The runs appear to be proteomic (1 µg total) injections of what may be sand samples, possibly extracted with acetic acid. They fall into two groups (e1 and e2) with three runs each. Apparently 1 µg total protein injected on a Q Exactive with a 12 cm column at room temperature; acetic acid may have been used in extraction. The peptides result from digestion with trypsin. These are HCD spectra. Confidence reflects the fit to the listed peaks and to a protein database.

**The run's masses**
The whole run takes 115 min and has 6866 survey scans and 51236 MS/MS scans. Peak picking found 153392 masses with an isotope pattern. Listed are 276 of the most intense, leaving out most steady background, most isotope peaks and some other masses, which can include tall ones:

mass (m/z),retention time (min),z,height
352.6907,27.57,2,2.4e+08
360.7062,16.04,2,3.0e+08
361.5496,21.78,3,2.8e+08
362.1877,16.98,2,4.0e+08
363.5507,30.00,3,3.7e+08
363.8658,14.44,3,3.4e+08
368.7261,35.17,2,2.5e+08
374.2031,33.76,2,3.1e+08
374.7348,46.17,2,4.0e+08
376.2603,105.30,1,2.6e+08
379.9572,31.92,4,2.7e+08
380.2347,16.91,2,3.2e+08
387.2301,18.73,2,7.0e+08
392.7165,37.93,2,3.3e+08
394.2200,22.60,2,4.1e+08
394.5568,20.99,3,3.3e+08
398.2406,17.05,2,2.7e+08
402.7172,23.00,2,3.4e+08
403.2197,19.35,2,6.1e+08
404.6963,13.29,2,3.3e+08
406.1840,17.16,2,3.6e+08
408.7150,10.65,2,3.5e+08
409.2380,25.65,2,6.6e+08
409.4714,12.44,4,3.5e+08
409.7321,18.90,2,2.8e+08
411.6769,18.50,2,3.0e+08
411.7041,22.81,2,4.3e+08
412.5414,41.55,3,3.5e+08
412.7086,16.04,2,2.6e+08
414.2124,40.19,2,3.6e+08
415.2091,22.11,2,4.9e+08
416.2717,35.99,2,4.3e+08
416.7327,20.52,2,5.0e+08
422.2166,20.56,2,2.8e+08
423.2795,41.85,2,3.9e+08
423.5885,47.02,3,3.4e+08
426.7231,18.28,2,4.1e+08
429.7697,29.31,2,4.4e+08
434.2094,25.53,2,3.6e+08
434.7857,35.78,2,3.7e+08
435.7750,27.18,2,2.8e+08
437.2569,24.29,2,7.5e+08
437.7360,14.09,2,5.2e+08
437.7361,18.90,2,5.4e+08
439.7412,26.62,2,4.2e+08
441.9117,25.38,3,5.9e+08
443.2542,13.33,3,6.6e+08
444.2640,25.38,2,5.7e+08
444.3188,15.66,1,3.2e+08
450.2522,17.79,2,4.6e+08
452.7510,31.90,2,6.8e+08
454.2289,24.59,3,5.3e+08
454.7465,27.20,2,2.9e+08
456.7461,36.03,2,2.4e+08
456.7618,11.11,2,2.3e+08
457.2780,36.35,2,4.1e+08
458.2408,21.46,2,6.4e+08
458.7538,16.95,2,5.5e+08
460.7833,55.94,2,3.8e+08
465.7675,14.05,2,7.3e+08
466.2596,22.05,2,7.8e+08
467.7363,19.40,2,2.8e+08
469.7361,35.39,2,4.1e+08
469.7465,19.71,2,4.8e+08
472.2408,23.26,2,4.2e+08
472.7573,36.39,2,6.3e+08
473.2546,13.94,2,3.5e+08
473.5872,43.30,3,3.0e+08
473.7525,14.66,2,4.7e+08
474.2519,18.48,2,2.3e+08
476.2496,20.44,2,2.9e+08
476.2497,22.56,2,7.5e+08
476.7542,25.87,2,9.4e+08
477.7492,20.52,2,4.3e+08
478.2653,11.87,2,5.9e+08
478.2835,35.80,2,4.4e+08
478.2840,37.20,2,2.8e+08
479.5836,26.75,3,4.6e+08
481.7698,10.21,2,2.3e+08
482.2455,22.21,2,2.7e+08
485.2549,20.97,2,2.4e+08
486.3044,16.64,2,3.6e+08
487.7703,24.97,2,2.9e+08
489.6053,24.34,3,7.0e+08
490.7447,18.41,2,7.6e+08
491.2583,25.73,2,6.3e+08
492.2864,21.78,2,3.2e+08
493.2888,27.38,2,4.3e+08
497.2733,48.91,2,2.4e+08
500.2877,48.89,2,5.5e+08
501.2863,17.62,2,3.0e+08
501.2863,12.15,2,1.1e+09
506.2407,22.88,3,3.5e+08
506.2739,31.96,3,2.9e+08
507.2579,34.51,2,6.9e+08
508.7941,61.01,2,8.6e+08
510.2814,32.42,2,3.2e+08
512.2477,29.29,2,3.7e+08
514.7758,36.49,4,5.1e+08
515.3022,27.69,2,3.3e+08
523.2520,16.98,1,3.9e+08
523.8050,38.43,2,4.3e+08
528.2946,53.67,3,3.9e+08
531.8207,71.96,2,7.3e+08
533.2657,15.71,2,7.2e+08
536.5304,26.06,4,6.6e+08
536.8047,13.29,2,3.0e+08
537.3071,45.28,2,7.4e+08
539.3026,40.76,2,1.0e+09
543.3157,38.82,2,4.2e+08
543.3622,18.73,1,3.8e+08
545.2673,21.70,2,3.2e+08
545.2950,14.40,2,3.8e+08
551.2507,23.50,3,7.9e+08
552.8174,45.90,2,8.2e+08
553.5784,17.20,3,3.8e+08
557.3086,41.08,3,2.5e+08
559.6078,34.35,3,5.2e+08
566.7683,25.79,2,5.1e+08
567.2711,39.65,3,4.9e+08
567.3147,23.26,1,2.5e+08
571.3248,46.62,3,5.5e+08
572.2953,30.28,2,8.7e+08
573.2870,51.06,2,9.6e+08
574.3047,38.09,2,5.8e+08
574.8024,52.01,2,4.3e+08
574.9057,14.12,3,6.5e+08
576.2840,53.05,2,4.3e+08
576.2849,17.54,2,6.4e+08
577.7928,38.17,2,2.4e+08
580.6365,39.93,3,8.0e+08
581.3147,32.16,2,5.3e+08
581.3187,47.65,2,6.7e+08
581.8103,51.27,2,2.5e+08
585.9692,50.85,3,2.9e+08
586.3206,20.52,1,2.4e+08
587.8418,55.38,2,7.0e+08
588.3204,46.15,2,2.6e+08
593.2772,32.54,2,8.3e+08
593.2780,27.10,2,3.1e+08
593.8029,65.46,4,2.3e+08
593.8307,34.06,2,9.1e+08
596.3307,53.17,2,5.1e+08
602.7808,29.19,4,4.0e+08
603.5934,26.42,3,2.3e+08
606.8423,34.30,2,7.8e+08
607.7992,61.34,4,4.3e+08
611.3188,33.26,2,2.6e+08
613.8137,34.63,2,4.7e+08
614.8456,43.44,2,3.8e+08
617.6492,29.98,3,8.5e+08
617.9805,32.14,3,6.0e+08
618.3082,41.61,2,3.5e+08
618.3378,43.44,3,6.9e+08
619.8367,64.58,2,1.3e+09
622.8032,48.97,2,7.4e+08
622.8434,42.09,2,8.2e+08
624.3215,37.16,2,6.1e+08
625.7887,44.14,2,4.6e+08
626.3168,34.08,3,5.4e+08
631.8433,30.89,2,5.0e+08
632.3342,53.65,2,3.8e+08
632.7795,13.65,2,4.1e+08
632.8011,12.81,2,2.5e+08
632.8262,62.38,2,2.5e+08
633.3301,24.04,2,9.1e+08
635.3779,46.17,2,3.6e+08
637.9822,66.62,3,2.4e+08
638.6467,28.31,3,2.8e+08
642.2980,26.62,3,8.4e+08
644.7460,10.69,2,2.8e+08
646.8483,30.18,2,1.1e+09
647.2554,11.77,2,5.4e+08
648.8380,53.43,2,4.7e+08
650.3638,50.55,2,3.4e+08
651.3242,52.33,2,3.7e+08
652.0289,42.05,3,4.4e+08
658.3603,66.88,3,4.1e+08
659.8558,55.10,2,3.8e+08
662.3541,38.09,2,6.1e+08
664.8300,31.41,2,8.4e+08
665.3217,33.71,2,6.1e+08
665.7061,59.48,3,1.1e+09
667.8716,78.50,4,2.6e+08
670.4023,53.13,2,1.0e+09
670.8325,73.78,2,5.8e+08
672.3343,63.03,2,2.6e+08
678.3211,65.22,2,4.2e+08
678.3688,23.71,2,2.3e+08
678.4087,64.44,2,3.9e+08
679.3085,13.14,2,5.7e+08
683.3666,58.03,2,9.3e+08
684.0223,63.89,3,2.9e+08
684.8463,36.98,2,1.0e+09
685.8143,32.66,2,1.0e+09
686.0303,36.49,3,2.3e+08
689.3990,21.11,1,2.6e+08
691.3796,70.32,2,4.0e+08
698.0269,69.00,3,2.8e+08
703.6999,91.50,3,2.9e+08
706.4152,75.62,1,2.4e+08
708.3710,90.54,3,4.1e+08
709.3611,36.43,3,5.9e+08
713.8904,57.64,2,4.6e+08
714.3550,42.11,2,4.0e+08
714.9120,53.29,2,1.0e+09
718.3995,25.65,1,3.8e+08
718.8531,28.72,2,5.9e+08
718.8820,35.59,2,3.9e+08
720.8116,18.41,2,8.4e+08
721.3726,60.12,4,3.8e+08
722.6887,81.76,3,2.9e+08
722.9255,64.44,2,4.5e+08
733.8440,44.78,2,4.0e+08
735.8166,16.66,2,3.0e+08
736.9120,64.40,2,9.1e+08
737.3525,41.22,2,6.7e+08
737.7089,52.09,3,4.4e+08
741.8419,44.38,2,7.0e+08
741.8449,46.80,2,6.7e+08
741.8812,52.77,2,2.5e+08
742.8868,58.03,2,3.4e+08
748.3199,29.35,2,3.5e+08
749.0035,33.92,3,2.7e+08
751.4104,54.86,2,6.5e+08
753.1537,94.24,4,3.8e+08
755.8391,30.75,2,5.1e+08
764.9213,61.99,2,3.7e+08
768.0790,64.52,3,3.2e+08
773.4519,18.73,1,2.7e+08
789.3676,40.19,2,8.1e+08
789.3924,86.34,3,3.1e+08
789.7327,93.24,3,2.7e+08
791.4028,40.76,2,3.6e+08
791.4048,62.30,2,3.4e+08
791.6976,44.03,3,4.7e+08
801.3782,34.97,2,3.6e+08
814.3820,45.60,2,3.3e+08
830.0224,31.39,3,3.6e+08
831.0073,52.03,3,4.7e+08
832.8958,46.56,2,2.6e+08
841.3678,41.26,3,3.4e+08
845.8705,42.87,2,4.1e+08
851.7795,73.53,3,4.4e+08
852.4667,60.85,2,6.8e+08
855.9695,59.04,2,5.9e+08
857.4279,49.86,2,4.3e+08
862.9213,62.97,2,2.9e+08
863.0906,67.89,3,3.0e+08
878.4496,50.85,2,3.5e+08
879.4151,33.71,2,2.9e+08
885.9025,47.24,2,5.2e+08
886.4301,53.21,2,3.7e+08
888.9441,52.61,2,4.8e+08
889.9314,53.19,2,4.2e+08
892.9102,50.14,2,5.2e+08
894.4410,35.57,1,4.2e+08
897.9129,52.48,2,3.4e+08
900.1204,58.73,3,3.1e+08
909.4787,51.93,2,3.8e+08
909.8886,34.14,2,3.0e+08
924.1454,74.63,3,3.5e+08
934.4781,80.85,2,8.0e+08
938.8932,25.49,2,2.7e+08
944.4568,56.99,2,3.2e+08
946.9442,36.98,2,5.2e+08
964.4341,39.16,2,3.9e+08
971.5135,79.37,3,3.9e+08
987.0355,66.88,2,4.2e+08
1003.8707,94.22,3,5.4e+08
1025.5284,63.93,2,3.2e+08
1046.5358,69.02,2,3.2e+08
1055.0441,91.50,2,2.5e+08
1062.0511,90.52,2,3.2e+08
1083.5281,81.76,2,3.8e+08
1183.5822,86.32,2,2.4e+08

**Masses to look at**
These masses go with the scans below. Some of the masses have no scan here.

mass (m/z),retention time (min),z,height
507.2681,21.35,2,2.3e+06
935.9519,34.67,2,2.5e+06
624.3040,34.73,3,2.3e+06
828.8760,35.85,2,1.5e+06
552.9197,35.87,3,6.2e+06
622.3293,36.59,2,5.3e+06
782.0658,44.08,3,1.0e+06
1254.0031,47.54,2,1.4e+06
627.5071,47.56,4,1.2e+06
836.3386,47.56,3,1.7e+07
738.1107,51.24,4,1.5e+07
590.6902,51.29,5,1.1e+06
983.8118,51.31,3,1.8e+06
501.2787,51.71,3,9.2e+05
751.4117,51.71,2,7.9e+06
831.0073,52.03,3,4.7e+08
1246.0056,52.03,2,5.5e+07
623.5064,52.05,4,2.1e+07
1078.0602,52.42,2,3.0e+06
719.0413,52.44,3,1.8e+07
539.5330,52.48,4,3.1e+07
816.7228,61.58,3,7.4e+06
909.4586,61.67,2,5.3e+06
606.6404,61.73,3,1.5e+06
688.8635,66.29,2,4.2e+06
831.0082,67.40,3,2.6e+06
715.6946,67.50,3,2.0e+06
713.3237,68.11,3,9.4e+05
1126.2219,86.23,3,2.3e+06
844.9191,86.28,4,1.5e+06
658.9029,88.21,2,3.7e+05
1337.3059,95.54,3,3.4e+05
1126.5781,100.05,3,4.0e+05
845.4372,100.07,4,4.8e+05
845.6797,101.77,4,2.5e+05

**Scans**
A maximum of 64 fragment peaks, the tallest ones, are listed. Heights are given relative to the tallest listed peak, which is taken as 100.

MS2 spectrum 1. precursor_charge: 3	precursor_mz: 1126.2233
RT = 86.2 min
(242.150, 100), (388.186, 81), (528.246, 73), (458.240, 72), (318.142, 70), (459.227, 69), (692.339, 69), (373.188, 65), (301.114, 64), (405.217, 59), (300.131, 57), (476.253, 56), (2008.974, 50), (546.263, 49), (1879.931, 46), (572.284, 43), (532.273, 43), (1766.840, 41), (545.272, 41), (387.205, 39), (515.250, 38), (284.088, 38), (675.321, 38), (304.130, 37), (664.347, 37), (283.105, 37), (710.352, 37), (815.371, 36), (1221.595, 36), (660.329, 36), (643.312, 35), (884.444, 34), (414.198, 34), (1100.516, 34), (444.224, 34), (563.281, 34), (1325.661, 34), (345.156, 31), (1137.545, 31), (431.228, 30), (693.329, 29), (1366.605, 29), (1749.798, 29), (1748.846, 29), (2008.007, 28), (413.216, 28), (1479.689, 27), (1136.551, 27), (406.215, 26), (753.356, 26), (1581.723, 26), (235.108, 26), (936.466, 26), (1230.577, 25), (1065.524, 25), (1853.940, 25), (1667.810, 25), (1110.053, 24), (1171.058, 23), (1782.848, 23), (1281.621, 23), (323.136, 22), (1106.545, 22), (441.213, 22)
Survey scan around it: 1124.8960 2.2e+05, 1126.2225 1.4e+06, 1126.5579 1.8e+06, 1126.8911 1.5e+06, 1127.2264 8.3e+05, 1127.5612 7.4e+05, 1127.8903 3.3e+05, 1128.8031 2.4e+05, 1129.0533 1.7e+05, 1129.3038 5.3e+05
Matched peaks: 318.14 [y3 +NGQ], 431.23 [y4 +L], 532.27 [y5 +T], 660.33 [y6 +Q], 1221.60 [y22^2], 242.15 [b2 +QI], 405.22 [b3 +Y], 476.25 [b4 +A], 563.28 [b5 +S], 710.35 [b6 +F], 1281.62 [b11], 1581.72 [b14 +QDG], 300.13 [y3-H2O], 301.11 [y3-NH3], 413.22 [y4-H2O], 414.20 [y4-NH3], 515.25 [y5-NH3], 643.31 [y6-NH3], 884.44 [y8-NH3], 1325.66 [y24-NH3^2], 387.21 [b3-H2O], 388.19 [b3-NH3], 458.24 [b4-H2O], 459.23 [b4-NH3], 545.27 [b5-H2O], 546.26 [b5-NH3], 692.34 [b6-H2O], 693.33 [b6-NH3], 1065.52 [b9-NH3], 1136.55 [b10-NH3], 235.11 [internal-YA], 373.19 [internal-FPQ], 444.22 [internal-PQFA], 572.28 [internal-PQFAQ], 1137.55 [b10-NH3 iso1]
Assignment: QIYASFPQFAQQDGIDEHLTSVLQQTLNGQ (0.90)

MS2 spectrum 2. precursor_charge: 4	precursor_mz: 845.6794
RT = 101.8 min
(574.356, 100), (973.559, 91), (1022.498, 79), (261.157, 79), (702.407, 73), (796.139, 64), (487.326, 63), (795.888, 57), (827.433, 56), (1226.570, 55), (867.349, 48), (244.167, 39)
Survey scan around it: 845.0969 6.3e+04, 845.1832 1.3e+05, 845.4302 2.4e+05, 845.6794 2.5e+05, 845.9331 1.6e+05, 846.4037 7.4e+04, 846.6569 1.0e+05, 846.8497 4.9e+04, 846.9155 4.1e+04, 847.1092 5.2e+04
Matched peaks: 261.16 [y2 +NK], 487.33 [y4 +LL], 244.17 [y4^2], 574.36 [y5 +S], 702.41 [y6 +Q], 973.56 [y9 +GTL], 827.43 [b8]
Assignment: VINNLDGTTTVNMN[+0.9840]GGFDIANLEGTLQSLLNK with an M+2 precursor (0.35); else VINNLDGTTTVN[+0.9840]MNGGFDIANLEGTLQSLLNK with an M+2 precursor (0.05); else VINNLDGTTTVNMNGGFDIAN[+0.9840]LEGTLQSLLNK with an M+2 precursor (0.05)

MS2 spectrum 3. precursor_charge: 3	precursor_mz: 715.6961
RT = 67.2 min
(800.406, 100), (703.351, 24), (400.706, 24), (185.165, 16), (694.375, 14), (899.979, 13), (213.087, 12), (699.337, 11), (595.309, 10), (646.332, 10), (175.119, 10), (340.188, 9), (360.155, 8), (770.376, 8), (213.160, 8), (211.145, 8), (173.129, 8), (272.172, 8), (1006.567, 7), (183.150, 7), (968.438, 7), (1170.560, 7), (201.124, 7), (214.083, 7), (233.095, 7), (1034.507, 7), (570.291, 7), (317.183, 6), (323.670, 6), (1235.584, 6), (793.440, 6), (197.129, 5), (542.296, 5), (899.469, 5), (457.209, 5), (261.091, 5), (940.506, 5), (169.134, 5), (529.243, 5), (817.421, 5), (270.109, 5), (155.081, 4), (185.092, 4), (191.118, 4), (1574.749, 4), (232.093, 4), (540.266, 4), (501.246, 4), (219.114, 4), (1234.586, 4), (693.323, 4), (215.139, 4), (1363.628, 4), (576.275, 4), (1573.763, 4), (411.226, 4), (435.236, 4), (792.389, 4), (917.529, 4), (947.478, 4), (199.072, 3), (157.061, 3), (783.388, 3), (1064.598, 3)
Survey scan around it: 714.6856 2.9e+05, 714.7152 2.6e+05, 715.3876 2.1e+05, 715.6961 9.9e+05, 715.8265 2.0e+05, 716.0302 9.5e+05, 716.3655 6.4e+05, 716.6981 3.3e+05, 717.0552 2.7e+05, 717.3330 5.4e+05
Matched peaks: 175.12 [y1 +R], 272.17 [y2 +P], 435.24 [y3 +Y], 646.33 [y5 +PN], 323.67 [y5^2], 703.35 [y6 +G], 800.41 [y7 +P], 400.71 [y7^2], 947.48 [y8 +F], 1034.51 [y9 +S], 1234.59 [y11 +AE], 1363.63 [y12 +E], 1573.76 [y14 +PL], 213.16 [b2 +IV], 185.17 [a2], 155.08 [internal-PG], 169.13 [internal-VP-CO], 183.15 [internal-PL-CO], 185.09 [internal-PD-CO], 197.13 [internal-VP], 211.15 [internal-PL], 213.09 [internal-PD], 340.19 [internal-PLE], 360.16 [internal-PDF], 411.23 [internal-PLEA], 457.21 [internal-PDFP], 529.24 [internal-PGPNY], 540.27 [internal-PLEAE], 570.29 [internal-PDFPL], 699.34 [internal-PDFPLE], 1235.58 [y11 iso1]
Assignment: IVPDFPLEAESFPGPNYPR (0.99)

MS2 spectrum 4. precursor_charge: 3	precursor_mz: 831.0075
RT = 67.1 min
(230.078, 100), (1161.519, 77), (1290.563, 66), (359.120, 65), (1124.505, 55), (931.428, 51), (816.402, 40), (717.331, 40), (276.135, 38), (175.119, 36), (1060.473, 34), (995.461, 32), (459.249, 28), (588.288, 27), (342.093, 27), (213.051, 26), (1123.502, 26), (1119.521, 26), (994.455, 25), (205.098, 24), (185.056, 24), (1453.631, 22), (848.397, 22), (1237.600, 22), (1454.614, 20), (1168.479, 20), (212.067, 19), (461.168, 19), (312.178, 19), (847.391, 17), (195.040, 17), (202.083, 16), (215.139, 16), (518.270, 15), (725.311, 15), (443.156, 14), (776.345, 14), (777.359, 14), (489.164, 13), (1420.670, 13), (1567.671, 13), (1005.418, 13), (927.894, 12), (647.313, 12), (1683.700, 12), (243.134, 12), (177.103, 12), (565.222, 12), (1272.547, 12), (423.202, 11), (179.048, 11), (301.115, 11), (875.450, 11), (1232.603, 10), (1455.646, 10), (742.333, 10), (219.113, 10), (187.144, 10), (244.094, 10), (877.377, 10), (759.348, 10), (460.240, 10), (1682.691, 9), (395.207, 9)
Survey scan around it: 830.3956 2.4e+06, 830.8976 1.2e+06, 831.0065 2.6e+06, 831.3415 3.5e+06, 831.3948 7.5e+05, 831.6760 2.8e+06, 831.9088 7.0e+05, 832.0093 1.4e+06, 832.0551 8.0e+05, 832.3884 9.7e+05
Matched peaks: 175.12 [y1 +R], 312.18 [y2 +H], 459.25 [y3 +F], 588.29 [y4 +E], 717.33 [y5 +E], 816.40 [y6 +V], 931.43 [y7 +D], 1060.47 [y8 +E], 1161.52 [y9 +T], 1290.56 [y10 +E], 1453.63 [y11 +Y], 1567.67 [y12 +N], 1682.69 [y13 +D], 877.38 [y14^2 +A], 927.89 [y15^2 +T], 230.08 [b2 +DN], 359.12 [b3 +E], 1272.55 [y10-H2O], 212.07 [b2-H2O], 213.05 [b2-NH3], 342.09 [b3-NH3], 489.16 [b4-NH3], 202.08 [a2], 244.09 [internal-NE], 301.12 [internal-ADN], 1683.70 [y13 iso1]
Assignment: DNEFMTADNYETEDVEEFHR (0.99)

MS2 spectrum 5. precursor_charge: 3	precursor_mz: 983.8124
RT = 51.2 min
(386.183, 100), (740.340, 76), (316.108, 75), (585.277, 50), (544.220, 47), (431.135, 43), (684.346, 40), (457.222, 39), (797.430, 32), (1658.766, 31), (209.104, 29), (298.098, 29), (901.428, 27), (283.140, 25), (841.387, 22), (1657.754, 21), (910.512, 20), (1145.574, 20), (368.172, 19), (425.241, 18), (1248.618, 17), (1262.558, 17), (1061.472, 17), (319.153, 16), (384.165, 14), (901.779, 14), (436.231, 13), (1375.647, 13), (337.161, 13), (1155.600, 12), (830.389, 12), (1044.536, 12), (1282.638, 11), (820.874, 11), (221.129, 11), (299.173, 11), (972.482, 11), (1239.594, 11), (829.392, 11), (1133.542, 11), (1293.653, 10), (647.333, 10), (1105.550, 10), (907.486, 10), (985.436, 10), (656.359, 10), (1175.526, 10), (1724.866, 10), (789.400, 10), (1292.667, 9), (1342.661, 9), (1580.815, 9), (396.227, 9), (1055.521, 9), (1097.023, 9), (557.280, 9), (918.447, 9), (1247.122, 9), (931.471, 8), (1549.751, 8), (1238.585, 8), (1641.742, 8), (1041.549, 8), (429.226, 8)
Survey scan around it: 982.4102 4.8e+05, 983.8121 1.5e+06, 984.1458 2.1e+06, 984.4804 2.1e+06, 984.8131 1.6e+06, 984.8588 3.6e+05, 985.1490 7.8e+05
Matched peaks: 316.11 [y2 +C[+57.0215]H], 431.14 [y3 +D], 544.22 [y4 +L], 740.34 [y6 +PV], 841.39 [y7 +T], 1061.47 [y9 +GY], 1175.53 [y10 +N], 1262.56 [y11 +S], 1375.65 [y12 +I], 1657.75 [y15 +PGQ], 829.39 [y15^2], 1133.54 [y20^2], 1247.12 [y22^2 +QV], 1282.64 [y23^2 +A], 386.18 [b3 +TFH], 457.22 [b4 +A], 585.28 [b5 +Q], 684.35 [b6 +V], 797.43 [b7 +I], 910.51 [b8 +I], 1041.55 [b9 +M], 1155.60 [b10 +N], 1292.67 [b11 +H], 1105.55 [b20^2], 298.10 [y2-H2O], 820.87 [y15-NH3^2], 1238.59 [y22-NH3^2], 1342.66 [y24-NH3^2], 368.17 [b3-H2O], 1097.02 [b20-NH3^2], 1145.57 [b21-NH3^2], 221.13 [a2], 429.23 [a4], 557.28 [a5], 209.10 [internal-HA], 283.14 [internal-PGQ], 299.17 [internal-AQV], 337.16 [internal-HAQ], 396.23 [internal-PGQI], 425.24 [internal-PVLD], 436.23 [internal-HAQV], 1658.77 [y15 iso1]
Assignment: TFHAQVIIMNHPGQISNGYTPVLDC[+57.0215]H (0.99)

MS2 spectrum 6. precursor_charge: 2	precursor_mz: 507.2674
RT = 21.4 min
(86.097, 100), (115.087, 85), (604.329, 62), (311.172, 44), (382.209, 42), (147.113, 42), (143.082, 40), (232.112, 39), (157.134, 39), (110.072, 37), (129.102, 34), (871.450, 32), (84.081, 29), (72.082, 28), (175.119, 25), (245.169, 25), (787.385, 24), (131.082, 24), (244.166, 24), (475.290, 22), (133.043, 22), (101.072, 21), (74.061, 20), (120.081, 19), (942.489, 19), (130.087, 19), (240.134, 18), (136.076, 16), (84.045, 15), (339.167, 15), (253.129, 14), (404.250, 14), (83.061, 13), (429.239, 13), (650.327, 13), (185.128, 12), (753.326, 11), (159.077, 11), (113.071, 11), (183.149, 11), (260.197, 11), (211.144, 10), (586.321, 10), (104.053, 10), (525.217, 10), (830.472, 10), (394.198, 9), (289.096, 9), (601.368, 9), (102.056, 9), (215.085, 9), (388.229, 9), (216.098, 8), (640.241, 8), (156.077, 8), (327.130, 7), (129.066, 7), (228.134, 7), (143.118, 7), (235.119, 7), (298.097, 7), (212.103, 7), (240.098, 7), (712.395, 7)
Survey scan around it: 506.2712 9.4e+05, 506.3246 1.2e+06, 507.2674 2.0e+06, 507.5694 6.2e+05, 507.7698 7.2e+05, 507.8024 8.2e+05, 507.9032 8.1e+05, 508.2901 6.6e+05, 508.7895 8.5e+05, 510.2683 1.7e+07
Matched peaks: 147.11 [y1 +K], 260.20 [y2 +I], 404.25 [y4 +GS], 475.29 [y5 +A], 604.33 [y6 +E], 871.45 [y9 +N[-17.0265]GI], 942.49 [y10 +A], 143.08 [b2 +AA], 240.10 [b3 +N[-17.0265]], 129.10 [y1-H2O], 130.09 [y1-NH3], 586.32 [y6-H2O], 115.09 [a2], 212.10 [a3], 216.10 [internal-AGS], 339.17 [internal-AN[-17.0265]GI], 84.05 [imm(E-H2O)], 84.08 [imm(K-NH3)], 86.10 [imm(L/I)], 102.06 [imm(E)]
Assignment: AAN[-17.0265]GIEAGSIK (0.75)

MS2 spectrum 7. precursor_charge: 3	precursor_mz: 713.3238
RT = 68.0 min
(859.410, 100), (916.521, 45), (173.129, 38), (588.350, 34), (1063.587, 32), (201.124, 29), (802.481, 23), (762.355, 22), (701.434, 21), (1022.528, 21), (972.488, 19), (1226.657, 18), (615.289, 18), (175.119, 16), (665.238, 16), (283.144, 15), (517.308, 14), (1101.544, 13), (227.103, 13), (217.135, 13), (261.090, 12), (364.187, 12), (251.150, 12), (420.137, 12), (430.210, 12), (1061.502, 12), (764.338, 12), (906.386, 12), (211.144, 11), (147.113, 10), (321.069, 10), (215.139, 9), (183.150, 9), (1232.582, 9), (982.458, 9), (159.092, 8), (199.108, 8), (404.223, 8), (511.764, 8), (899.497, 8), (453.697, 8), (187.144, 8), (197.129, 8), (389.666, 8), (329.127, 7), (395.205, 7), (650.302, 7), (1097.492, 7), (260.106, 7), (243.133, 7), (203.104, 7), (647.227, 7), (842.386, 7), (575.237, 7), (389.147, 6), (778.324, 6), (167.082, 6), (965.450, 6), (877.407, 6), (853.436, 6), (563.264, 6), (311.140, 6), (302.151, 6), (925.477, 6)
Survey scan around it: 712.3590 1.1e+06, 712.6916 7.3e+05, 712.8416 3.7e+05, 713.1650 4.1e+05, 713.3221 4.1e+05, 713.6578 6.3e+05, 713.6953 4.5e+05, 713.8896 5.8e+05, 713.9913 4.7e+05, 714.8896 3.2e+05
Matched peaks: 175.12 [y1 +R], 395.21 [y3 +YG], 615.29 [y5 +GY], 762.36 [y6 +F], 859.41 [y7 +P], 430.21 [y7^2], 972.49 [y8 +L], 1101.54 [y9 +E], 1232.58 [y10 +M], 321.07 [b2 +C[+57.0215]C[+57.0215]], 420.14 [b3 +V], 665.24 [b6 +STG], 778.32 [b7 +I], 906.39 [b8 +Q], 842.39 [y7-NH3], 647.23 [b6-H2O], 302.15 [internal-PFG], 389.15 [internal-QME]
Assignment: C[+57.0215]C[+57.0215]VSTGIQMELPFGYYGR (0.99)
Another precursor seems to contribute: SIYFNTLALAGTR (2+, m/z 713.89): 201.12 [b2], 364.19 [b3], 404.22 [y4], 517.31 [y5], 588.35 [y6], 701.43 [y7], 802.48 [y8], 916.52 [y9], 1063.59 [y10], 1226.66 [y11]

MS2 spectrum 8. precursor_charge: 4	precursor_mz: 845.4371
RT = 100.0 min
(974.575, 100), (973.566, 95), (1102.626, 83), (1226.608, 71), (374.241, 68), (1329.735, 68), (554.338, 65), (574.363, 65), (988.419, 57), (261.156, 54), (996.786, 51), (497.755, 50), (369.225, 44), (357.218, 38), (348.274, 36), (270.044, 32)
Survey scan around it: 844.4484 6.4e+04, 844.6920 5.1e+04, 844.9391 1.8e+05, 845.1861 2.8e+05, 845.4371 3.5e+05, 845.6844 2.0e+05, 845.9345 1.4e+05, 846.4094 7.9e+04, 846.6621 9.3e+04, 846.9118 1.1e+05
Matched peaks: 261.16 [y2 +NK], 374.24 [y3 +L], 574.36 [y5 +SL], 973.57 [y9], 1102.63 [y10 +E], 1329.74 [y12 +NL], 554.34 [b5], 357.22 [y3-NH3], 974.58 [y9 iso1]
Assignment: VINNLDGTTTVNMNGGFDIANLEGTLQSLLNK with an M+2 precursor (0.50); else VINNLDGTTTVNMN[+0.9840]GGFDIANLEGTLQSLLNK with an M+1 precursor (0.05)
A deamidated peptide is hard to tell from a heavier isotope of the unmodified one.

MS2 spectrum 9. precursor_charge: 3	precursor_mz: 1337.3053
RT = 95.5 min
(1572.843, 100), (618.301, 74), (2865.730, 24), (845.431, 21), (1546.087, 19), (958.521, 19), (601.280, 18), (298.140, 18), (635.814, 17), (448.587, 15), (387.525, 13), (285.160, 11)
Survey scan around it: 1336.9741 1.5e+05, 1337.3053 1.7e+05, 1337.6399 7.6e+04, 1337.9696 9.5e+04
Matched peaks: 618.30 [y5], 845.43 [y7 +QV], 958.52 [y8 +L], 1572.84 [y14], 601.28 [y5-NH3], 298.14 [internal-PAE]
Assignment: QFEWSPTSTVLAYYSEC[+57.0215]TDAVPAEFGLLQVPSMQR with an M+2 precursor (0.60)

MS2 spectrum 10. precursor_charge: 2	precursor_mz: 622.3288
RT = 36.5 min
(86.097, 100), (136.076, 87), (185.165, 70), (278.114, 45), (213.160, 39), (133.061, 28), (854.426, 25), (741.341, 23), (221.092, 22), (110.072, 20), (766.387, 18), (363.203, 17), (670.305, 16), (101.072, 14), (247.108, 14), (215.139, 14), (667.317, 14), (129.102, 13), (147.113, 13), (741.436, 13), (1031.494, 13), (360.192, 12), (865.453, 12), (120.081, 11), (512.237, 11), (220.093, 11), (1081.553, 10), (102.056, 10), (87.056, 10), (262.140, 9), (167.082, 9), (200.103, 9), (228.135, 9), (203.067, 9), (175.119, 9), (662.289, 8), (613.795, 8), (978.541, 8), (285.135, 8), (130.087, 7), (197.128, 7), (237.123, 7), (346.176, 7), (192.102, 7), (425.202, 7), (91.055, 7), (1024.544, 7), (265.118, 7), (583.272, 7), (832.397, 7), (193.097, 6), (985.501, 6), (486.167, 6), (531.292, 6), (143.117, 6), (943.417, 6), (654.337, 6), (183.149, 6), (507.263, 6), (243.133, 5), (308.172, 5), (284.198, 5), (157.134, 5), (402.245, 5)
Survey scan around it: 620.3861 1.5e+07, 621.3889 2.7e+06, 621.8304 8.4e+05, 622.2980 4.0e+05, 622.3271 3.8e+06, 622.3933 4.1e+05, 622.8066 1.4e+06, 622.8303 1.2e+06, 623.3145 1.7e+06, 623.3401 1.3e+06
Matched peaks: 175.12 [y1 +R], 667.32 [y6], 766.39 [y7 +V], 865.45 [y8 +V], 978.54 [y9 +L], 265.12 [b2 +YT], 531.29 [y10-H2O^2], 247.11 [b2-H2O], 360.19 [b3-H2O], 237.12 [a2], 86.10 [imm(L/I)], 87.06 [imm(N)], 136.08 [imm(Y)]
Assignment: YTLVVYNSAGR with an M+1 precursor (0.80)

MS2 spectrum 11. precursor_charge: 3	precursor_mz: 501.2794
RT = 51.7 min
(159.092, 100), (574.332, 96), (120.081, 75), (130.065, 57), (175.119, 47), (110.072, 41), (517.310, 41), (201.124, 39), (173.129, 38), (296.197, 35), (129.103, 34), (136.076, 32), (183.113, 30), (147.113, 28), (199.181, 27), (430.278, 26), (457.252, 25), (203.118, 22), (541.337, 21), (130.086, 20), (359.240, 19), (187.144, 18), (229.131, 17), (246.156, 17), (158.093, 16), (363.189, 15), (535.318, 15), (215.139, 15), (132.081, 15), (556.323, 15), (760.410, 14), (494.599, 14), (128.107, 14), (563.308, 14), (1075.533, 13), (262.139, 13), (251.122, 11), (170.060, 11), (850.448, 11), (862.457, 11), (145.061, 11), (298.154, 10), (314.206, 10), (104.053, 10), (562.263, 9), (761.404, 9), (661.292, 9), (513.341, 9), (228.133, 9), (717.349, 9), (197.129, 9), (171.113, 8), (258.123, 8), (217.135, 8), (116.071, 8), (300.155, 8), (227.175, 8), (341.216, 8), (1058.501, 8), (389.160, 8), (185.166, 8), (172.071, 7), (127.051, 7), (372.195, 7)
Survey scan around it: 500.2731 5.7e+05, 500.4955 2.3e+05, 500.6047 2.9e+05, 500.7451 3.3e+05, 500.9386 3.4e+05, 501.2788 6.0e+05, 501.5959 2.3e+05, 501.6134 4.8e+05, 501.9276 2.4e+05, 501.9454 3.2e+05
Matched peaks: 175.12 [y1 +R], 246.16 [y2 +A], 359.24 [y3 +I], 430.28 [y4 +A], 517.31 [y5 +S], 574.33 [y6 +G], 760.41 [y7 +W], 1075.53 [y11], 201.12 [b2 +VT], 314.21 [b3 +I], 158.09 [y1-NH3], 229.13 [y2-NH3], 556.32 [y6-H2O], 372.20 [y7-NH3^2], 1058.50 [y11-NH3], 183.11 [b2-H2O], 296.20 [b3-H2O], 173.13 [a2], 127.05 [internal-GS-H2O], 145.06 [internal-GS], 171.11 [internal-IG], 172.07 [internal-GN], 187.14 [internal-TI-CO], 197.13 [internal-TI-H2O], 199.18 [internal-II-CO], 215.14 [internal-TI], 227.18 [internal-II], 159.09 [imm(W)]
Assignment: VTIIGSGNWGSAIAR (0.99)

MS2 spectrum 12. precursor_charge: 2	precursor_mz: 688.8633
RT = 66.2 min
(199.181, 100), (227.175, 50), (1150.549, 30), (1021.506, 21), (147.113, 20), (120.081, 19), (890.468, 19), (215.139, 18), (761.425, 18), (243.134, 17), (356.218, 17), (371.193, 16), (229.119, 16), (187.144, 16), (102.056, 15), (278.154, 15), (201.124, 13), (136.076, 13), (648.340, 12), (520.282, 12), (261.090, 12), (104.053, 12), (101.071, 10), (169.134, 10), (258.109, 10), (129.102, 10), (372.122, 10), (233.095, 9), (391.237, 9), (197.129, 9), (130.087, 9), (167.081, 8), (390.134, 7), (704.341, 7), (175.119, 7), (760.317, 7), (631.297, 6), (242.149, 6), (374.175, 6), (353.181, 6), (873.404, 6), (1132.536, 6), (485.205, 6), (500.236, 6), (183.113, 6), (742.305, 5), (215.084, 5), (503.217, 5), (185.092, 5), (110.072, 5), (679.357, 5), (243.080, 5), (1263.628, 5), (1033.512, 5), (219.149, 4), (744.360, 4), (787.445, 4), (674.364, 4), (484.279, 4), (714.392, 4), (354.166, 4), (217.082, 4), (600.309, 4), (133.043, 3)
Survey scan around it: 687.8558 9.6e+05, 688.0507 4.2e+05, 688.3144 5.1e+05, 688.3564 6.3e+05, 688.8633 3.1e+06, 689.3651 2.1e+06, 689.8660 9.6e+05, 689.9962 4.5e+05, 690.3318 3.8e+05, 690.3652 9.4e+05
Matched peaks: 147.11 [y1 +K], 278.15 [y2 +M], 391.24 [y3 +I], 520.28 [y4 +E], 648.34 [y5 +Q], 761.43 [y6 +L], 890.47 [y7 +E], 1021.51 [y8 +M], 1150.55 [y9 +E], 1263.63 [y10 +L], 227.18 [b2 +LL], 356.22 [b3 +E], 129.10 [y1-H2O], 130.09 [y1-NH3], 1132.54 [y9-H2O], 199.18 [a2], 215.14 [internal-LE-CO], 233.10 [internal-EM-CO], 242.15 [internal-LQ], 243.08 [internal-EM-H2O], 243.13 [internal-LE], 258.11 [internal-QE], 261.09 [internal-EM], 353.18 [internal-ELQ-H2O], 371.19 [internal-ELQ], 372.12 [internal-EME-H2O], 374.18 [internal-LEM], 390.13 [internal-EME], 484.28 [internal-LQEI], 500.24 [internal-ELQE], 503.22 [internal-LEME], 101.07 [imm(Q)], 102.06 [imm(E)], 104.05 [imm(M)]
Assignment: LLEMELQEIMK (0.99)

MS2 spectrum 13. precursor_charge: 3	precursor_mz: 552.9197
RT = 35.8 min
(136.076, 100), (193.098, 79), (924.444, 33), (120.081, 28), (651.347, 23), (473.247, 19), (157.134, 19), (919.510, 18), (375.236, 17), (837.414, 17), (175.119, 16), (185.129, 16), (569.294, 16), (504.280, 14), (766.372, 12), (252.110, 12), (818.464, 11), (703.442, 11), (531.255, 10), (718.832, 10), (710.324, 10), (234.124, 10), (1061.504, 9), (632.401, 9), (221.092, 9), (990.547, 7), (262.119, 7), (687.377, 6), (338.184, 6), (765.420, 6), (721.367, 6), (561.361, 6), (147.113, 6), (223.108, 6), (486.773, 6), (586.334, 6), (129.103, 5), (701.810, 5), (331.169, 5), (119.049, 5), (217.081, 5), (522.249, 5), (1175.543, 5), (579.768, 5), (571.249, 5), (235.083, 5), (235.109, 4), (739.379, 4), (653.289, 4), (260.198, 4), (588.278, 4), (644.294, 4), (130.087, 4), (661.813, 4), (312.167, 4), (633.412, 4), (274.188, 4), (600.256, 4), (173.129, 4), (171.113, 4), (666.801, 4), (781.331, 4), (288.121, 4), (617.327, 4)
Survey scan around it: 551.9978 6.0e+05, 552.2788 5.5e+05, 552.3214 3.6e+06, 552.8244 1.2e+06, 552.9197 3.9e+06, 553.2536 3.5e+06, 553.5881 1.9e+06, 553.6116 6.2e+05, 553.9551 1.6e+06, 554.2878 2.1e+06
Matched peaks: 175.12 [y1 +R], 274.19 [y2 +V], 375.24 [y3 +T], 504.28 [y4 +E], 651.35 [y5 +F], 766.37 [y6 +D], 837.41 [y7 +A], 924.44 [y8 +S], 1061.50 [y9 +H], 531.26 [y9^2], 1175.54 [y10 +N], 588.28 [y10^2], 661.81 [y11^2 +F], 718.83 [y12^2 +N], 221.09 [b2 +GY], 522.25 [y9-H2O^2], 579.77 [y10-NH3^2], 710.32 [y12-NH3^2], 193.10 [a2], 234.12 [internal-NF-CO], 252.11 [internal-NH], 262.12 [internal-NF], 120.08 [imm(F)], 136.08 [imm(Y)]
Assignment: GYNFNHSADFETVR (0.99)
Another precursor seems to contribute: LATDAASTILK (2+, m/z 552.32): 147.11 [y1], 185.13 [b2], 260.20 [y2], 561.36 [y5], 632.40 [y6], 818.46 [y8], 919.51 [y9], 990.55 [y10]

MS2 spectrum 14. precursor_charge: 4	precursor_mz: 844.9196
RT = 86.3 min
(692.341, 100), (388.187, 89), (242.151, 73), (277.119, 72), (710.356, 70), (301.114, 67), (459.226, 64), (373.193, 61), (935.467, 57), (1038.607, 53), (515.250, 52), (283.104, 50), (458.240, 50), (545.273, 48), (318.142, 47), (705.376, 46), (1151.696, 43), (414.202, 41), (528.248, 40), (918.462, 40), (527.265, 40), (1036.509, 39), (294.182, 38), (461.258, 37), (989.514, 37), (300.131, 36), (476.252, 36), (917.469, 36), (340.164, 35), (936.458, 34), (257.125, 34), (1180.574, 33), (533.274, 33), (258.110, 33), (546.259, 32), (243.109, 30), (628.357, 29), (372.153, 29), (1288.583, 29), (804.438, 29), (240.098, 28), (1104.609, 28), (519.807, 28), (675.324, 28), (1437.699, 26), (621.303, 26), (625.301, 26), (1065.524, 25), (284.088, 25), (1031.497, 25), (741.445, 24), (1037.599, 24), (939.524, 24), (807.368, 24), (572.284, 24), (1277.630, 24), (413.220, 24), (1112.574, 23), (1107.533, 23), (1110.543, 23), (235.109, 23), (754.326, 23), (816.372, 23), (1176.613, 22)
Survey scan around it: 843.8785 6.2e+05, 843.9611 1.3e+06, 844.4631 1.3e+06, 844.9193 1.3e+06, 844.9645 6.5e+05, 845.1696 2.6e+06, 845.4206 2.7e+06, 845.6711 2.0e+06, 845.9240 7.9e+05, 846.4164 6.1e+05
Same neutral mass as scan 1, in a different charge state and at about the same time. The peaks in common include that scan's b2, b4, b6 and y3.
Matched peaks: 318.14 [y3 +NGQ], 242.15 [b2 +QI], 476.25 [b4 +YA], 710.36 [b6 +SF], 935.47 [b8 +PQ], 300.13 [y3-H2O], 301.11 [y3-NH3], 414.20 [y4-NH3], 515.25 [y5-NH3], 918.46 [y17-NH3^2], 388.19 [b3-NH3], 458.24 [b4-H2O], 459.23 [b4-NH3], 545.27 [b5-H2O], 546.26 [b5-NH3], 692.34 [b6-H2O], 372.15 [internal-QQD], 572.28 [internal-PQFAQ]
Assignment: QIYASFPQFAQQDGIDEHLTSVLQQTLNGQ (0.60)

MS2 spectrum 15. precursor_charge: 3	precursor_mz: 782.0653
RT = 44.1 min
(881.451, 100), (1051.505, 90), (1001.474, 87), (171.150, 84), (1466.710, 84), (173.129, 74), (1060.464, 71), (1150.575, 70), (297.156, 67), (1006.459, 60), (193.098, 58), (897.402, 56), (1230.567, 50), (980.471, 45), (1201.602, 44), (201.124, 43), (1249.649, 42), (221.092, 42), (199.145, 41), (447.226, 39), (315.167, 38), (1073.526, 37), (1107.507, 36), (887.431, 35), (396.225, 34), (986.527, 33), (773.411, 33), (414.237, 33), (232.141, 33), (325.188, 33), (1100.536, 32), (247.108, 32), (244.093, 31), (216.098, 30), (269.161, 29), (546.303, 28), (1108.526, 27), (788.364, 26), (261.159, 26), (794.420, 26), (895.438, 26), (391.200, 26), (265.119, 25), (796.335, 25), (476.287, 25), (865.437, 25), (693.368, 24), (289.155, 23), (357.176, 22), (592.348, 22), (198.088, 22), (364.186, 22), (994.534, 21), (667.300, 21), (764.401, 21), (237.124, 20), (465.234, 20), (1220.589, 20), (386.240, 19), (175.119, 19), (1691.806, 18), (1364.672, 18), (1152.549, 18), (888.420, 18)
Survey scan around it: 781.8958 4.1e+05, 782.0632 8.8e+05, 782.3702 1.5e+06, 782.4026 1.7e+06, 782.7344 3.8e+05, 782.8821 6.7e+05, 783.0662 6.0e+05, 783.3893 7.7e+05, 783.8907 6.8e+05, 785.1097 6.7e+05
Matched peaks: 175.12 [y1 +R], 546.30 [y5], 693.37 [y6 +F], 794.42 [y7 +T], 881.45 [y8 +S], 994.53 [y9 +I], 1466.71 [y14], 895.44 [y17^2 +VSH], 1073.53 [y20^2 +DQL], 199.15 [b2 +VV], 171.15 [a2], 357.18 [internal-DQL]
Assignment: VVDQLVSHPSC[+57.0215]GAISTFNGVTR (0.90)
Another precursor seems to contribute: GASVVVADTGDFNAIK (2+, m/z 782.41): 216.10 [b3], 315.17 [b4], 414.24 [b5], 592.35 [y5], 764.40 [y7], 980.47 [y9], 1051.51 [y10], 1150.58 [y11], 1249.65 [y12]

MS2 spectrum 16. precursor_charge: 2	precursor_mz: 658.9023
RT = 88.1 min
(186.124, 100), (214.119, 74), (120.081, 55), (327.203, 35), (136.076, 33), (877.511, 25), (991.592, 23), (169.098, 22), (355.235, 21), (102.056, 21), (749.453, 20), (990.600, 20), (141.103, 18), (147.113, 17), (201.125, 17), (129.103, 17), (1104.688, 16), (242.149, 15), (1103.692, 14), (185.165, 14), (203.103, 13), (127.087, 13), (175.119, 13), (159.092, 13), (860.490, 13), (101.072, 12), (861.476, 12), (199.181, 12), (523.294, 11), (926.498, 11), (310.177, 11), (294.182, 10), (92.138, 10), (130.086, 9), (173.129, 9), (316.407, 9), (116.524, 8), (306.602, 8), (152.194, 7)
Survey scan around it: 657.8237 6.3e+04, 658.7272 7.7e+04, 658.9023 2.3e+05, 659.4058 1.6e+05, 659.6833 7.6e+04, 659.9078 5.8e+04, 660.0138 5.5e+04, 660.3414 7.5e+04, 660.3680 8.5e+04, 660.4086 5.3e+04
Matched peaks: 147.11 [y1 +K], 294.18 [y2 +F], 523.29 [y4 +QT], 749.45 [y6 +LL], 877.51 [y7 +Q], 990.60 [y8 +L], 1103.69 [y9 +L], 214.12 [b2 +NV], 327.20 [b3 +L], 129.10 [y1-H2O], 130.09 [y1-NH3], 860.49 [y7-NH3], 310.18 [b3-NH3], 186.12 [a2], 242.15 [internal-LQ], 355.24 [internal-LLQ], 101.07 [imm(Q)], 120.08 [imm(F)], 1104.69 [y9 iso1]
Assignment: NVLLQLLQTFK (0.99)

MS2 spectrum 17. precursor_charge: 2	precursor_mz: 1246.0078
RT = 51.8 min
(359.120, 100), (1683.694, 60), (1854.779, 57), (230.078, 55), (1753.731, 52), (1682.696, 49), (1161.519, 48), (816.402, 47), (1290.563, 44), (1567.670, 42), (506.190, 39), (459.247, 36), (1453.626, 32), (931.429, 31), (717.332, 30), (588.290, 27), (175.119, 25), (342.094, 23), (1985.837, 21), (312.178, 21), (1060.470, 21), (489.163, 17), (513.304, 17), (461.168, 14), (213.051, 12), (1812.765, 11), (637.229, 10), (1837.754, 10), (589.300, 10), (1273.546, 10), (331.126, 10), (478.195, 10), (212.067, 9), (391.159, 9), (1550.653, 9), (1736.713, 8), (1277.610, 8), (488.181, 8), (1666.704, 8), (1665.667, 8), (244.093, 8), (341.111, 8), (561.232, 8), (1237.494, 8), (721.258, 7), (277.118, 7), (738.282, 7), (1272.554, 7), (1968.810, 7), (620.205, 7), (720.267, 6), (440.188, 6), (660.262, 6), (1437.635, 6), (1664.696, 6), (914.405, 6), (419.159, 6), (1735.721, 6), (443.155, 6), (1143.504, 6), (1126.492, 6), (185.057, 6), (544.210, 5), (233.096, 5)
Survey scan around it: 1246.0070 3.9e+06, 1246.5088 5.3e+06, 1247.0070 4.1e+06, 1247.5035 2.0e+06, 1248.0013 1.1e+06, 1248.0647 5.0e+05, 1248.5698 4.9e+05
The same neutral mass as scan 4, at another charge, but 15 min earlier. Shared peaks include that scan's y6, y7, y8, y9, y10, y11, y12 and y13.
Matched peaks: 175.12 [y1 +R], 312.18 [y2 +H], 459.25 [y3 +F], 588.29 [y4 +E], 717.33 [y5 +E], 816.40 [y6 +V], 931.43 [y7 +D], 1060.47 [y8 +E], 1161.52 [y9 +T], 1290.56 [y10 +E], 1453.63 [y11 +Y], 1567.67 [y12 +N], 1682.70 [y13 +D], 1753.73 [y14 +A], 1854.78 [y15 +T], 1985.84 [y16 +M], 230.08 [b2 +DN], 359.12 [b3 +E], 506.19 [b4 +F], 637.23 [b5 +M], 738.28 [b6 +T], 914.41 [y7-NH3], 1143.50 [y9-H2O], 1272.55 [y10-H2O], 1273.55 [y10-NH3], 1550.65 [y12-NH3], 1664.70 [y13-H2O], 1665.67 [y13-NH3], 1735.72 [y14-H2O], 1736.71 [y14-NH3], 1837.75 [y15-NH3], 1968.81 [y16-NH3], 212.07 [b2-H2O], 213.05 [b2-NH3], 341.11 [b3-H2O], 342.09 [b3-NH3], 488.18 [b4-H2O], 489.16 [b4-NH3], 620.21 [b5-NH3], 720.27 [b6-H2O], 721.26 [b6-NH3], 331.13 [a3], 478.20 [a4], 1237.49 [precursor-NH3^2], 233.10 [internal-MT], 244.09 [internal-NE], 277.12 [internal-EF], 391.16 [internal-NEF], 419.16 [internal-MTAD], 1683.69 [y13 iso1]
Assignment: DNEFMTADNYETEDVEEFHR (0.99)

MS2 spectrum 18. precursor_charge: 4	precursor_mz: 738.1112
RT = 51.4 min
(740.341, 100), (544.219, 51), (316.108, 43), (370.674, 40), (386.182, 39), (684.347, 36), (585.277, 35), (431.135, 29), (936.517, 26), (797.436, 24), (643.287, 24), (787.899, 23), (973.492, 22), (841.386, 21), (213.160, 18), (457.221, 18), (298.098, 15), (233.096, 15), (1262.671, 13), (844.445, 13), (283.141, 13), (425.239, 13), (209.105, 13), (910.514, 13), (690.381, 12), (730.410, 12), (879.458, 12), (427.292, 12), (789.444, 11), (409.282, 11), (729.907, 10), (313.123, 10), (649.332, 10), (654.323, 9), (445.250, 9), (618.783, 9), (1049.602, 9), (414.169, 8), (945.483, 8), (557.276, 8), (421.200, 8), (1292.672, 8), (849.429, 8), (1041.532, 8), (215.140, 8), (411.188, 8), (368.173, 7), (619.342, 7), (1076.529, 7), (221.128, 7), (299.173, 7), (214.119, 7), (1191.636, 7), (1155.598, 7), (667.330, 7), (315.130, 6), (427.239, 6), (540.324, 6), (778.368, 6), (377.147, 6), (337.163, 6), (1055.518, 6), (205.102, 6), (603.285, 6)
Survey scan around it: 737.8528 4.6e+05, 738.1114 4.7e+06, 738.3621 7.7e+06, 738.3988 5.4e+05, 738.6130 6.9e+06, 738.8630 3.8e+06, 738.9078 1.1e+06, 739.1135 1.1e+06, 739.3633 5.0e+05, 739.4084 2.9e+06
Same neutral mass as scan 5, in a different charge state and at about the same time. The peaks in common include scan 5's b7, b8, b10, y2, y3, y4, y6 and y7.
Matched peaks: 316.11 [y2 +C[+57.0215]H], 431.14 [y3 +D], 544.22 [y4 +L], 643.29 [y5 +V], 740.34 [y6 +P], 370.67 [y6^2], 841.39 [y7 +T], 421.20 [y7^2], 386.18 [b3 +TFH], 457.22 [b4 +A], 585.28 [b5 +Q], 684.35 [b6 +V], 797.44 [b7 +I], 910.51 [b8 +I], 1155.60 [b10 +MN], 787.90 [b14^2], 844.45 [b15^2 +I], 973.49 [b18^2 +SNG], 649.33 [b18^3], 298.10 [y2-H2O], 368.17 [b3-H2O], 221.13 [a2], 209.11 [internal-HA], 213.16 [internal-VI], 283.14 [internal-PGQ], 299.17 [internal-AQV], 337.16 [internal-HAQ], 425.24 [internal-PVLD]
Assignment: TFHAQVIIMNHPGQISNGYTPVLDC[+57.0215]H (0.99)

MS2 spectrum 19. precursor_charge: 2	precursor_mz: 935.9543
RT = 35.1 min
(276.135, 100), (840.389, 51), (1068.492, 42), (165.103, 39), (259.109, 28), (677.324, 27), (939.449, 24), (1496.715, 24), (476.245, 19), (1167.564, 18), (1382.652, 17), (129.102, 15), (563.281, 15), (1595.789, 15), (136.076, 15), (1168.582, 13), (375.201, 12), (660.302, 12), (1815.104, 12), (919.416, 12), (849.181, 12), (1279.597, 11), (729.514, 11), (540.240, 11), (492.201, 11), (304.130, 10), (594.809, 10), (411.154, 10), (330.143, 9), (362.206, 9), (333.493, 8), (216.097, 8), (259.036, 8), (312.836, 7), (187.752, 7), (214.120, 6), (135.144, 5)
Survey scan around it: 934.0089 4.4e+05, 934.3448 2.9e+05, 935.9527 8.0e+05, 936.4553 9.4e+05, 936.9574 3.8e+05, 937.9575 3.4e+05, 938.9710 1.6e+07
Matched peaks: 362.21 [y3 +TNK], 476.25 [y4 +N], 563.28 [y5 +S], 677.32 [y6 +N], 840.39 [y7 +Y], 939.45 [y8 +V], 1068.49 [y9 +E], 1167.56 [y10 +V], 1382.65 [y12 +SQ], 1496.72 [y13 +N], 1595.79 [y14 +V], 276.14 [b2 +FQ], 375.20 [b3 +V], 129.10 [y1-H2O], 660.30 [y6-NH3], 259.11 [b2-NH3], 214.12 [internal-VN], 216.10 [internal-SQ], 330.14 [internal-NSQ], 136.08 [imm(Y)]
Assignment: FQVNSQVEVYNSNTNK (0.99)

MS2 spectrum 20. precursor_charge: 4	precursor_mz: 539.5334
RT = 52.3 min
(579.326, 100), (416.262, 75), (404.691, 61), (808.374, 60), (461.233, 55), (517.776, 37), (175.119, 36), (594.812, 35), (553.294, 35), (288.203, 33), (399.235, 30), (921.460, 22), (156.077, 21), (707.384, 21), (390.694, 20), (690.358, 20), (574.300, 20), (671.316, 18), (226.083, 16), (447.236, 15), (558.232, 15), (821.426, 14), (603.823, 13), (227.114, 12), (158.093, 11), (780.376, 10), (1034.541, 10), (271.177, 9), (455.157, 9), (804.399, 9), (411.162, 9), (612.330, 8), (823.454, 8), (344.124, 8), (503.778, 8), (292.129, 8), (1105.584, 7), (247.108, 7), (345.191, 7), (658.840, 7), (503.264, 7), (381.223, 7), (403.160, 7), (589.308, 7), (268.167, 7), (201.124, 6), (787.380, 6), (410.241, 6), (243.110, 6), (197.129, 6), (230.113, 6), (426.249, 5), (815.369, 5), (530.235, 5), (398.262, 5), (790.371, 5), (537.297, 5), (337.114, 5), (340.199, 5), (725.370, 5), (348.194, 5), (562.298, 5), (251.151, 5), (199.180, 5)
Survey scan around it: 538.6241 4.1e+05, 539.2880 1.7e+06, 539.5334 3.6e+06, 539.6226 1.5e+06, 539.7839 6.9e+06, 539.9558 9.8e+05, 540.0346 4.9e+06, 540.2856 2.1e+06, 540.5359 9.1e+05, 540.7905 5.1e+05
Matched peaks: 175.12 [y1 +R], 288.20 [y2 +L], 416.26 [y3 +Q], 579.33 [y4 +Y], 707.38 [y5 +Q], 821.43 [y6 +N], 411.16 [b4], 558.23 [b5 +F], 671.32 [b6 +L], 808.37 [b7 +H], 404.69 [b7^2], 921.46 [b8 +I], 461.23 [b8^2], 1034.54 [b9 +L], 517.78 [b9^2], 1105.58 [b10 +A], 553.29 [b10^2], 603.82 [b11^2 +T], 158.09 [y1-NH3], 271.18 [y2-NH3], 399.24 [y3-NH3], 562.30 [y4-NH3], 690.36 [y5-NH3], 804.40 [y6-NH3], 790.37 [b7-H2O], 594.81 [b11-H2O^2], 658.84 [b12-H2O^2], 530.24 [a5], 780.38 [a7], 230.11 [internal-TQ], 243.11 [internal-QN], 251.15 [internal-LH], 292.13 [internal-QY]
Assignment: DGTHFLHILATQNQYQLR (0.99)

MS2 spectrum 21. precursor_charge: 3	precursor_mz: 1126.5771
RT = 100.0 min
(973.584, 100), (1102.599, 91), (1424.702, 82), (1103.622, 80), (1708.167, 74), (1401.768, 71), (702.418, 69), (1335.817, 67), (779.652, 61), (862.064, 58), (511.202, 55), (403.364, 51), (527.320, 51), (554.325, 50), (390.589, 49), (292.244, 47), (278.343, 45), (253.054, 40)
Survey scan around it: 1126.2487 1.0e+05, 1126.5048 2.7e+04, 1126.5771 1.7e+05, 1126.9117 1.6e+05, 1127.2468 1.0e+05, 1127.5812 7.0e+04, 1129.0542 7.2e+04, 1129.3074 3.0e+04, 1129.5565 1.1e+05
Matched peaks: 702.42 [y6], 973.58 [y9 +GTL], 1102.60 [y10 +E], 554.33 [b5]
Assignment: VINNLDGTTTVNMNGGFDIANLEGTLQSLLNK with an M+1 precursor (0.40); else VINNLDGTTTVNMNGGFDIAN[+0.9840]LEGTLQSLLNK (0.10); else VINNLDGTTTVNMN[+0.9840]GGFDIANLEGTLQSLLNK (0.05)
A deamidated peptide is hard to tell from a heavier isotope of the unmodified one.

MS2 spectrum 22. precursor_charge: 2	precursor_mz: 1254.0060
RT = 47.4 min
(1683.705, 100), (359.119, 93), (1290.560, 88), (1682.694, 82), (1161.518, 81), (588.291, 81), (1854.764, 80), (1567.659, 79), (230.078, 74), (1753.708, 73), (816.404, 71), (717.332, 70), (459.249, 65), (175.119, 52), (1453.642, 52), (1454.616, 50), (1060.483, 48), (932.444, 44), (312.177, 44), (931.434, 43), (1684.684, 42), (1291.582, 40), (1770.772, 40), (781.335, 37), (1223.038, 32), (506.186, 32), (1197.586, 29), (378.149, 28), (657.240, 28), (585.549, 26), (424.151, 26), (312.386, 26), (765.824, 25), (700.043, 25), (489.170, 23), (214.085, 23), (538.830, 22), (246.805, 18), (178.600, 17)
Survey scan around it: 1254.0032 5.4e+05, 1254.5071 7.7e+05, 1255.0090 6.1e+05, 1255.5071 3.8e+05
Against scan 17, the neutral mass is about 16.00 Da heavier. The peaks in common include that scan's y8, y9, y10, y11, y12, y13, y14 and y15.
Matched peaks: 175.12 [y1 +R], 312.18 [y2 +H], 459.25 [y3 +F], 588.29 [y4 +E], 717.33 [y5 +E], 816.40 [y6 +V], 931.43 [y7 +D], 1060.48 [y8 +E], 1161.52 [y9 +T], 1290.56 [y10 +E], 1453.64 [y11 +Y], 1567.66 [y12 +N], 1682.69 [y13 +D], 1753.71 [y14 +A], 1854.76 [y15 +T], 230.08 [b2 +DN], 359.12 [b3 +E], 506.19 [b4 +F], 489.17 [b4-NH3], 424.15 [internal-EFM[+15.9949]], 932.44 [y7 iso1], 1683.71 [y13 iso1]
Assignment: DNEFM[+15.9949]TADNYETEDVEEFHR (0.99)

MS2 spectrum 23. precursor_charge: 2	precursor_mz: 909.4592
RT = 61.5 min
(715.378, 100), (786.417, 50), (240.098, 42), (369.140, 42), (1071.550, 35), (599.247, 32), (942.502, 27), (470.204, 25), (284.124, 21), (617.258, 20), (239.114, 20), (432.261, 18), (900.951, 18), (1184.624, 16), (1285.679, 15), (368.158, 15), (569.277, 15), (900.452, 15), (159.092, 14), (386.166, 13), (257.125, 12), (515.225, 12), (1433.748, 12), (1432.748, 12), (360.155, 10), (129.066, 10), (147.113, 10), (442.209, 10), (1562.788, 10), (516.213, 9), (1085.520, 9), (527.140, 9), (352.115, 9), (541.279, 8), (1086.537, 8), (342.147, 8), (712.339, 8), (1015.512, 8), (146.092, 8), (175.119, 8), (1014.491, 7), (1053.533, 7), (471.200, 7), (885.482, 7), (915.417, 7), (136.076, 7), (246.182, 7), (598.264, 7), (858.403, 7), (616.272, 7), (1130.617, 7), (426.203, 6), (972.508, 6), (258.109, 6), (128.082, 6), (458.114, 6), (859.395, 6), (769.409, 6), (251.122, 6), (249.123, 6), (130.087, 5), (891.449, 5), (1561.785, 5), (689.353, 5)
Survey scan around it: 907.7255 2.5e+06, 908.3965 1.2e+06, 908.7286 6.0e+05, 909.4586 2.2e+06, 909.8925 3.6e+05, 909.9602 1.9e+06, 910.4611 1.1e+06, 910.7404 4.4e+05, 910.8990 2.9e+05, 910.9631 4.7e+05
Matched peaks: 147.11 [y1 +K], 246.18 [y2 +V], 432.26 [y3 +W], 715.38 [y6 +PGE], 786.42 [y7 +A], 885.48 [y8 +V], 942.50 [y9 +G], 1071.55 [y10 +E], 1184.62 [y11 +I], 1285.68 [y12 +T], 1432.75 [y13 +F], 1561.79 [y14 +E], 257.13 [b2 +QQ], 386.17 [b3 +E], 130.09 [y1-NH3], 1053.53 [y10-H2O], 239.11 [b2-H2O], 240.10 [b2-NH3], 368.16 [b3-H2O], 369.14 [b3-NH3], 515.23 [b4-H2O], 516.21 [b4-NH3], 616.27 [b5-H2O], 617.26 [b5-NH3], 858.40 [b7-H2O], 859.40 [b7-NH3], 915.42 [b8-H2O], 1014.49 [b9-H2O], 1085.52 [b10-H2O], 900.45 [precursor-H2O^2], 900.95 [precursor-NH3^2], 249.12 [internal-FT], 258.11 [internal-QE], 284.12 [internal-PGE], 470.20 [internal-PGEW], 159.09 [imm(W)], 1433.75 [y13 iso1], 1562.79 [y14 iso1]
Assignment: QQEFTIEGVAPGEWVK (0.99)

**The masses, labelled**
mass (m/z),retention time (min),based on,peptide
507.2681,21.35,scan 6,AAN[-17.0265]GIEAGSIK (uncertain)
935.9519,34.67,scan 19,FQVNSQVEVYNSNTNK
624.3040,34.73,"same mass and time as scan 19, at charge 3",FQVNSQVEVYNSNTNK
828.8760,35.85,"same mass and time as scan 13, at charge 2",GYNFNHSADFETVR
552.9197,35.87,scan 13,GYNFNHSADFETVR
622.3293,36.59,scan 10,YTLVVYNSAGR with an M+1 precursor (uncertain)
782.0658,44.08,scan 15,VVDQLVSHPSC[+57.0215]GAISTFNGVTR
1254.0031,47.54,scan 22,DNEFM[+15.9949]TADNYETEDVEEFHR
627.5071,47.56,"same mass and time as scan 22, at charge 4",DNEFM[+15.9949]TADNYETEDVEEFHR
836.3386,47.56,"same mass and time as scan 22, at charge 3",DNEFM[+15.9949]TADNYETEDVEEFHR
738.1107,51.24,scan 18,TFHAQVIIMNHPGQISNGYTPVLDC[+57.0215]H
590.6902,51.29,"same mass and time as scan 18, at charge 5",TFHAQVIIMNHPGQISNGYTPVLDC[+57.0215]H
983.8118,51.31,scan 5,TFHAQVIIMNHPGQISNGYTPVLDC[+57.0215]H
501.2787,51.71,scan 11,VTIIGSGNWGSAIAR
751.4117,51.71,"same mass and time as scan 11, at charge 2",VTIIGSGNWGSAIAR
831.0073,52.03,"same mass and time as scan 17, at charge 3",DNEFMTADNYETEDVEEFHR
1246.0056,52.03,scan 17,DNEFMTADNYETEDVEEFHR
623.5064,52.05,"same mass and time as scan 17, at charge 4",DNEFMTADNYETEDVEEFHR
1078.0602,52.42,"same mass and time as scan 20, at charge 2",DGTHFLHILATQNQYQLR
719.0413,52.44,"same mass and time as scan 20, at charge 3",DGTHFLHILATQNQYQLR
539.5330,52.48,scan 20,DGTHFLHILATQNQYQLR
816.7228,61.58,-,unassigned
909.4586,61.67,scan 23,QQEFTIEGVAPGEWVK
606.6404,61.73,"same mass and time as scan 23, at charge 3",QQEFTIEGVAPGEWVK
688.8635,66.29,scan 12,LLEMELQEIMK
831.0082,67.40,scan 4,DNEFMTADNYETEDVEEFHR
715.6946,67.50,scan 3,IVPDFPLEAESFPGPNYPR
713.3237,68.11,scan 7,C[+57.0215]C[+57.0215]VSTGIQMELPFGYYGR
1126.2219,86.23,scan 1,QIYASFPQFAQQDGIDEHLTSVLQQTLNGQ
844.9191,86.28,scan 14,QIYASFPQFAQQDGIDEHLTSVLQQTLNGQ (uncertain)
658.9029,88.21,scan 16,NVLLQLLQTFK
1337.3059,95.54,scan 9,QFEWSPTSTVLAYYSEC[+57.0215]TDAVPAEFGLLQVPSMQR with an M+2 precursor (uncertain)
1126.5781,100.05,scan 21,VINNLDGTTTVNMNGGFDIANLEGTLQSLLNK with an M+1 precursor (only a guess)
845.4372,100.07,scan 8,VINNLDGTTTVNMNGGFDIANLEGTLQSLLNK with an M+2 precursor (uncertain)
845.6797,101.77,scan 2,VINNLDGTTTVNMN[+0.9840]GGFDIANLEGTLQSLLNK with an M+2 precursor (only a guess)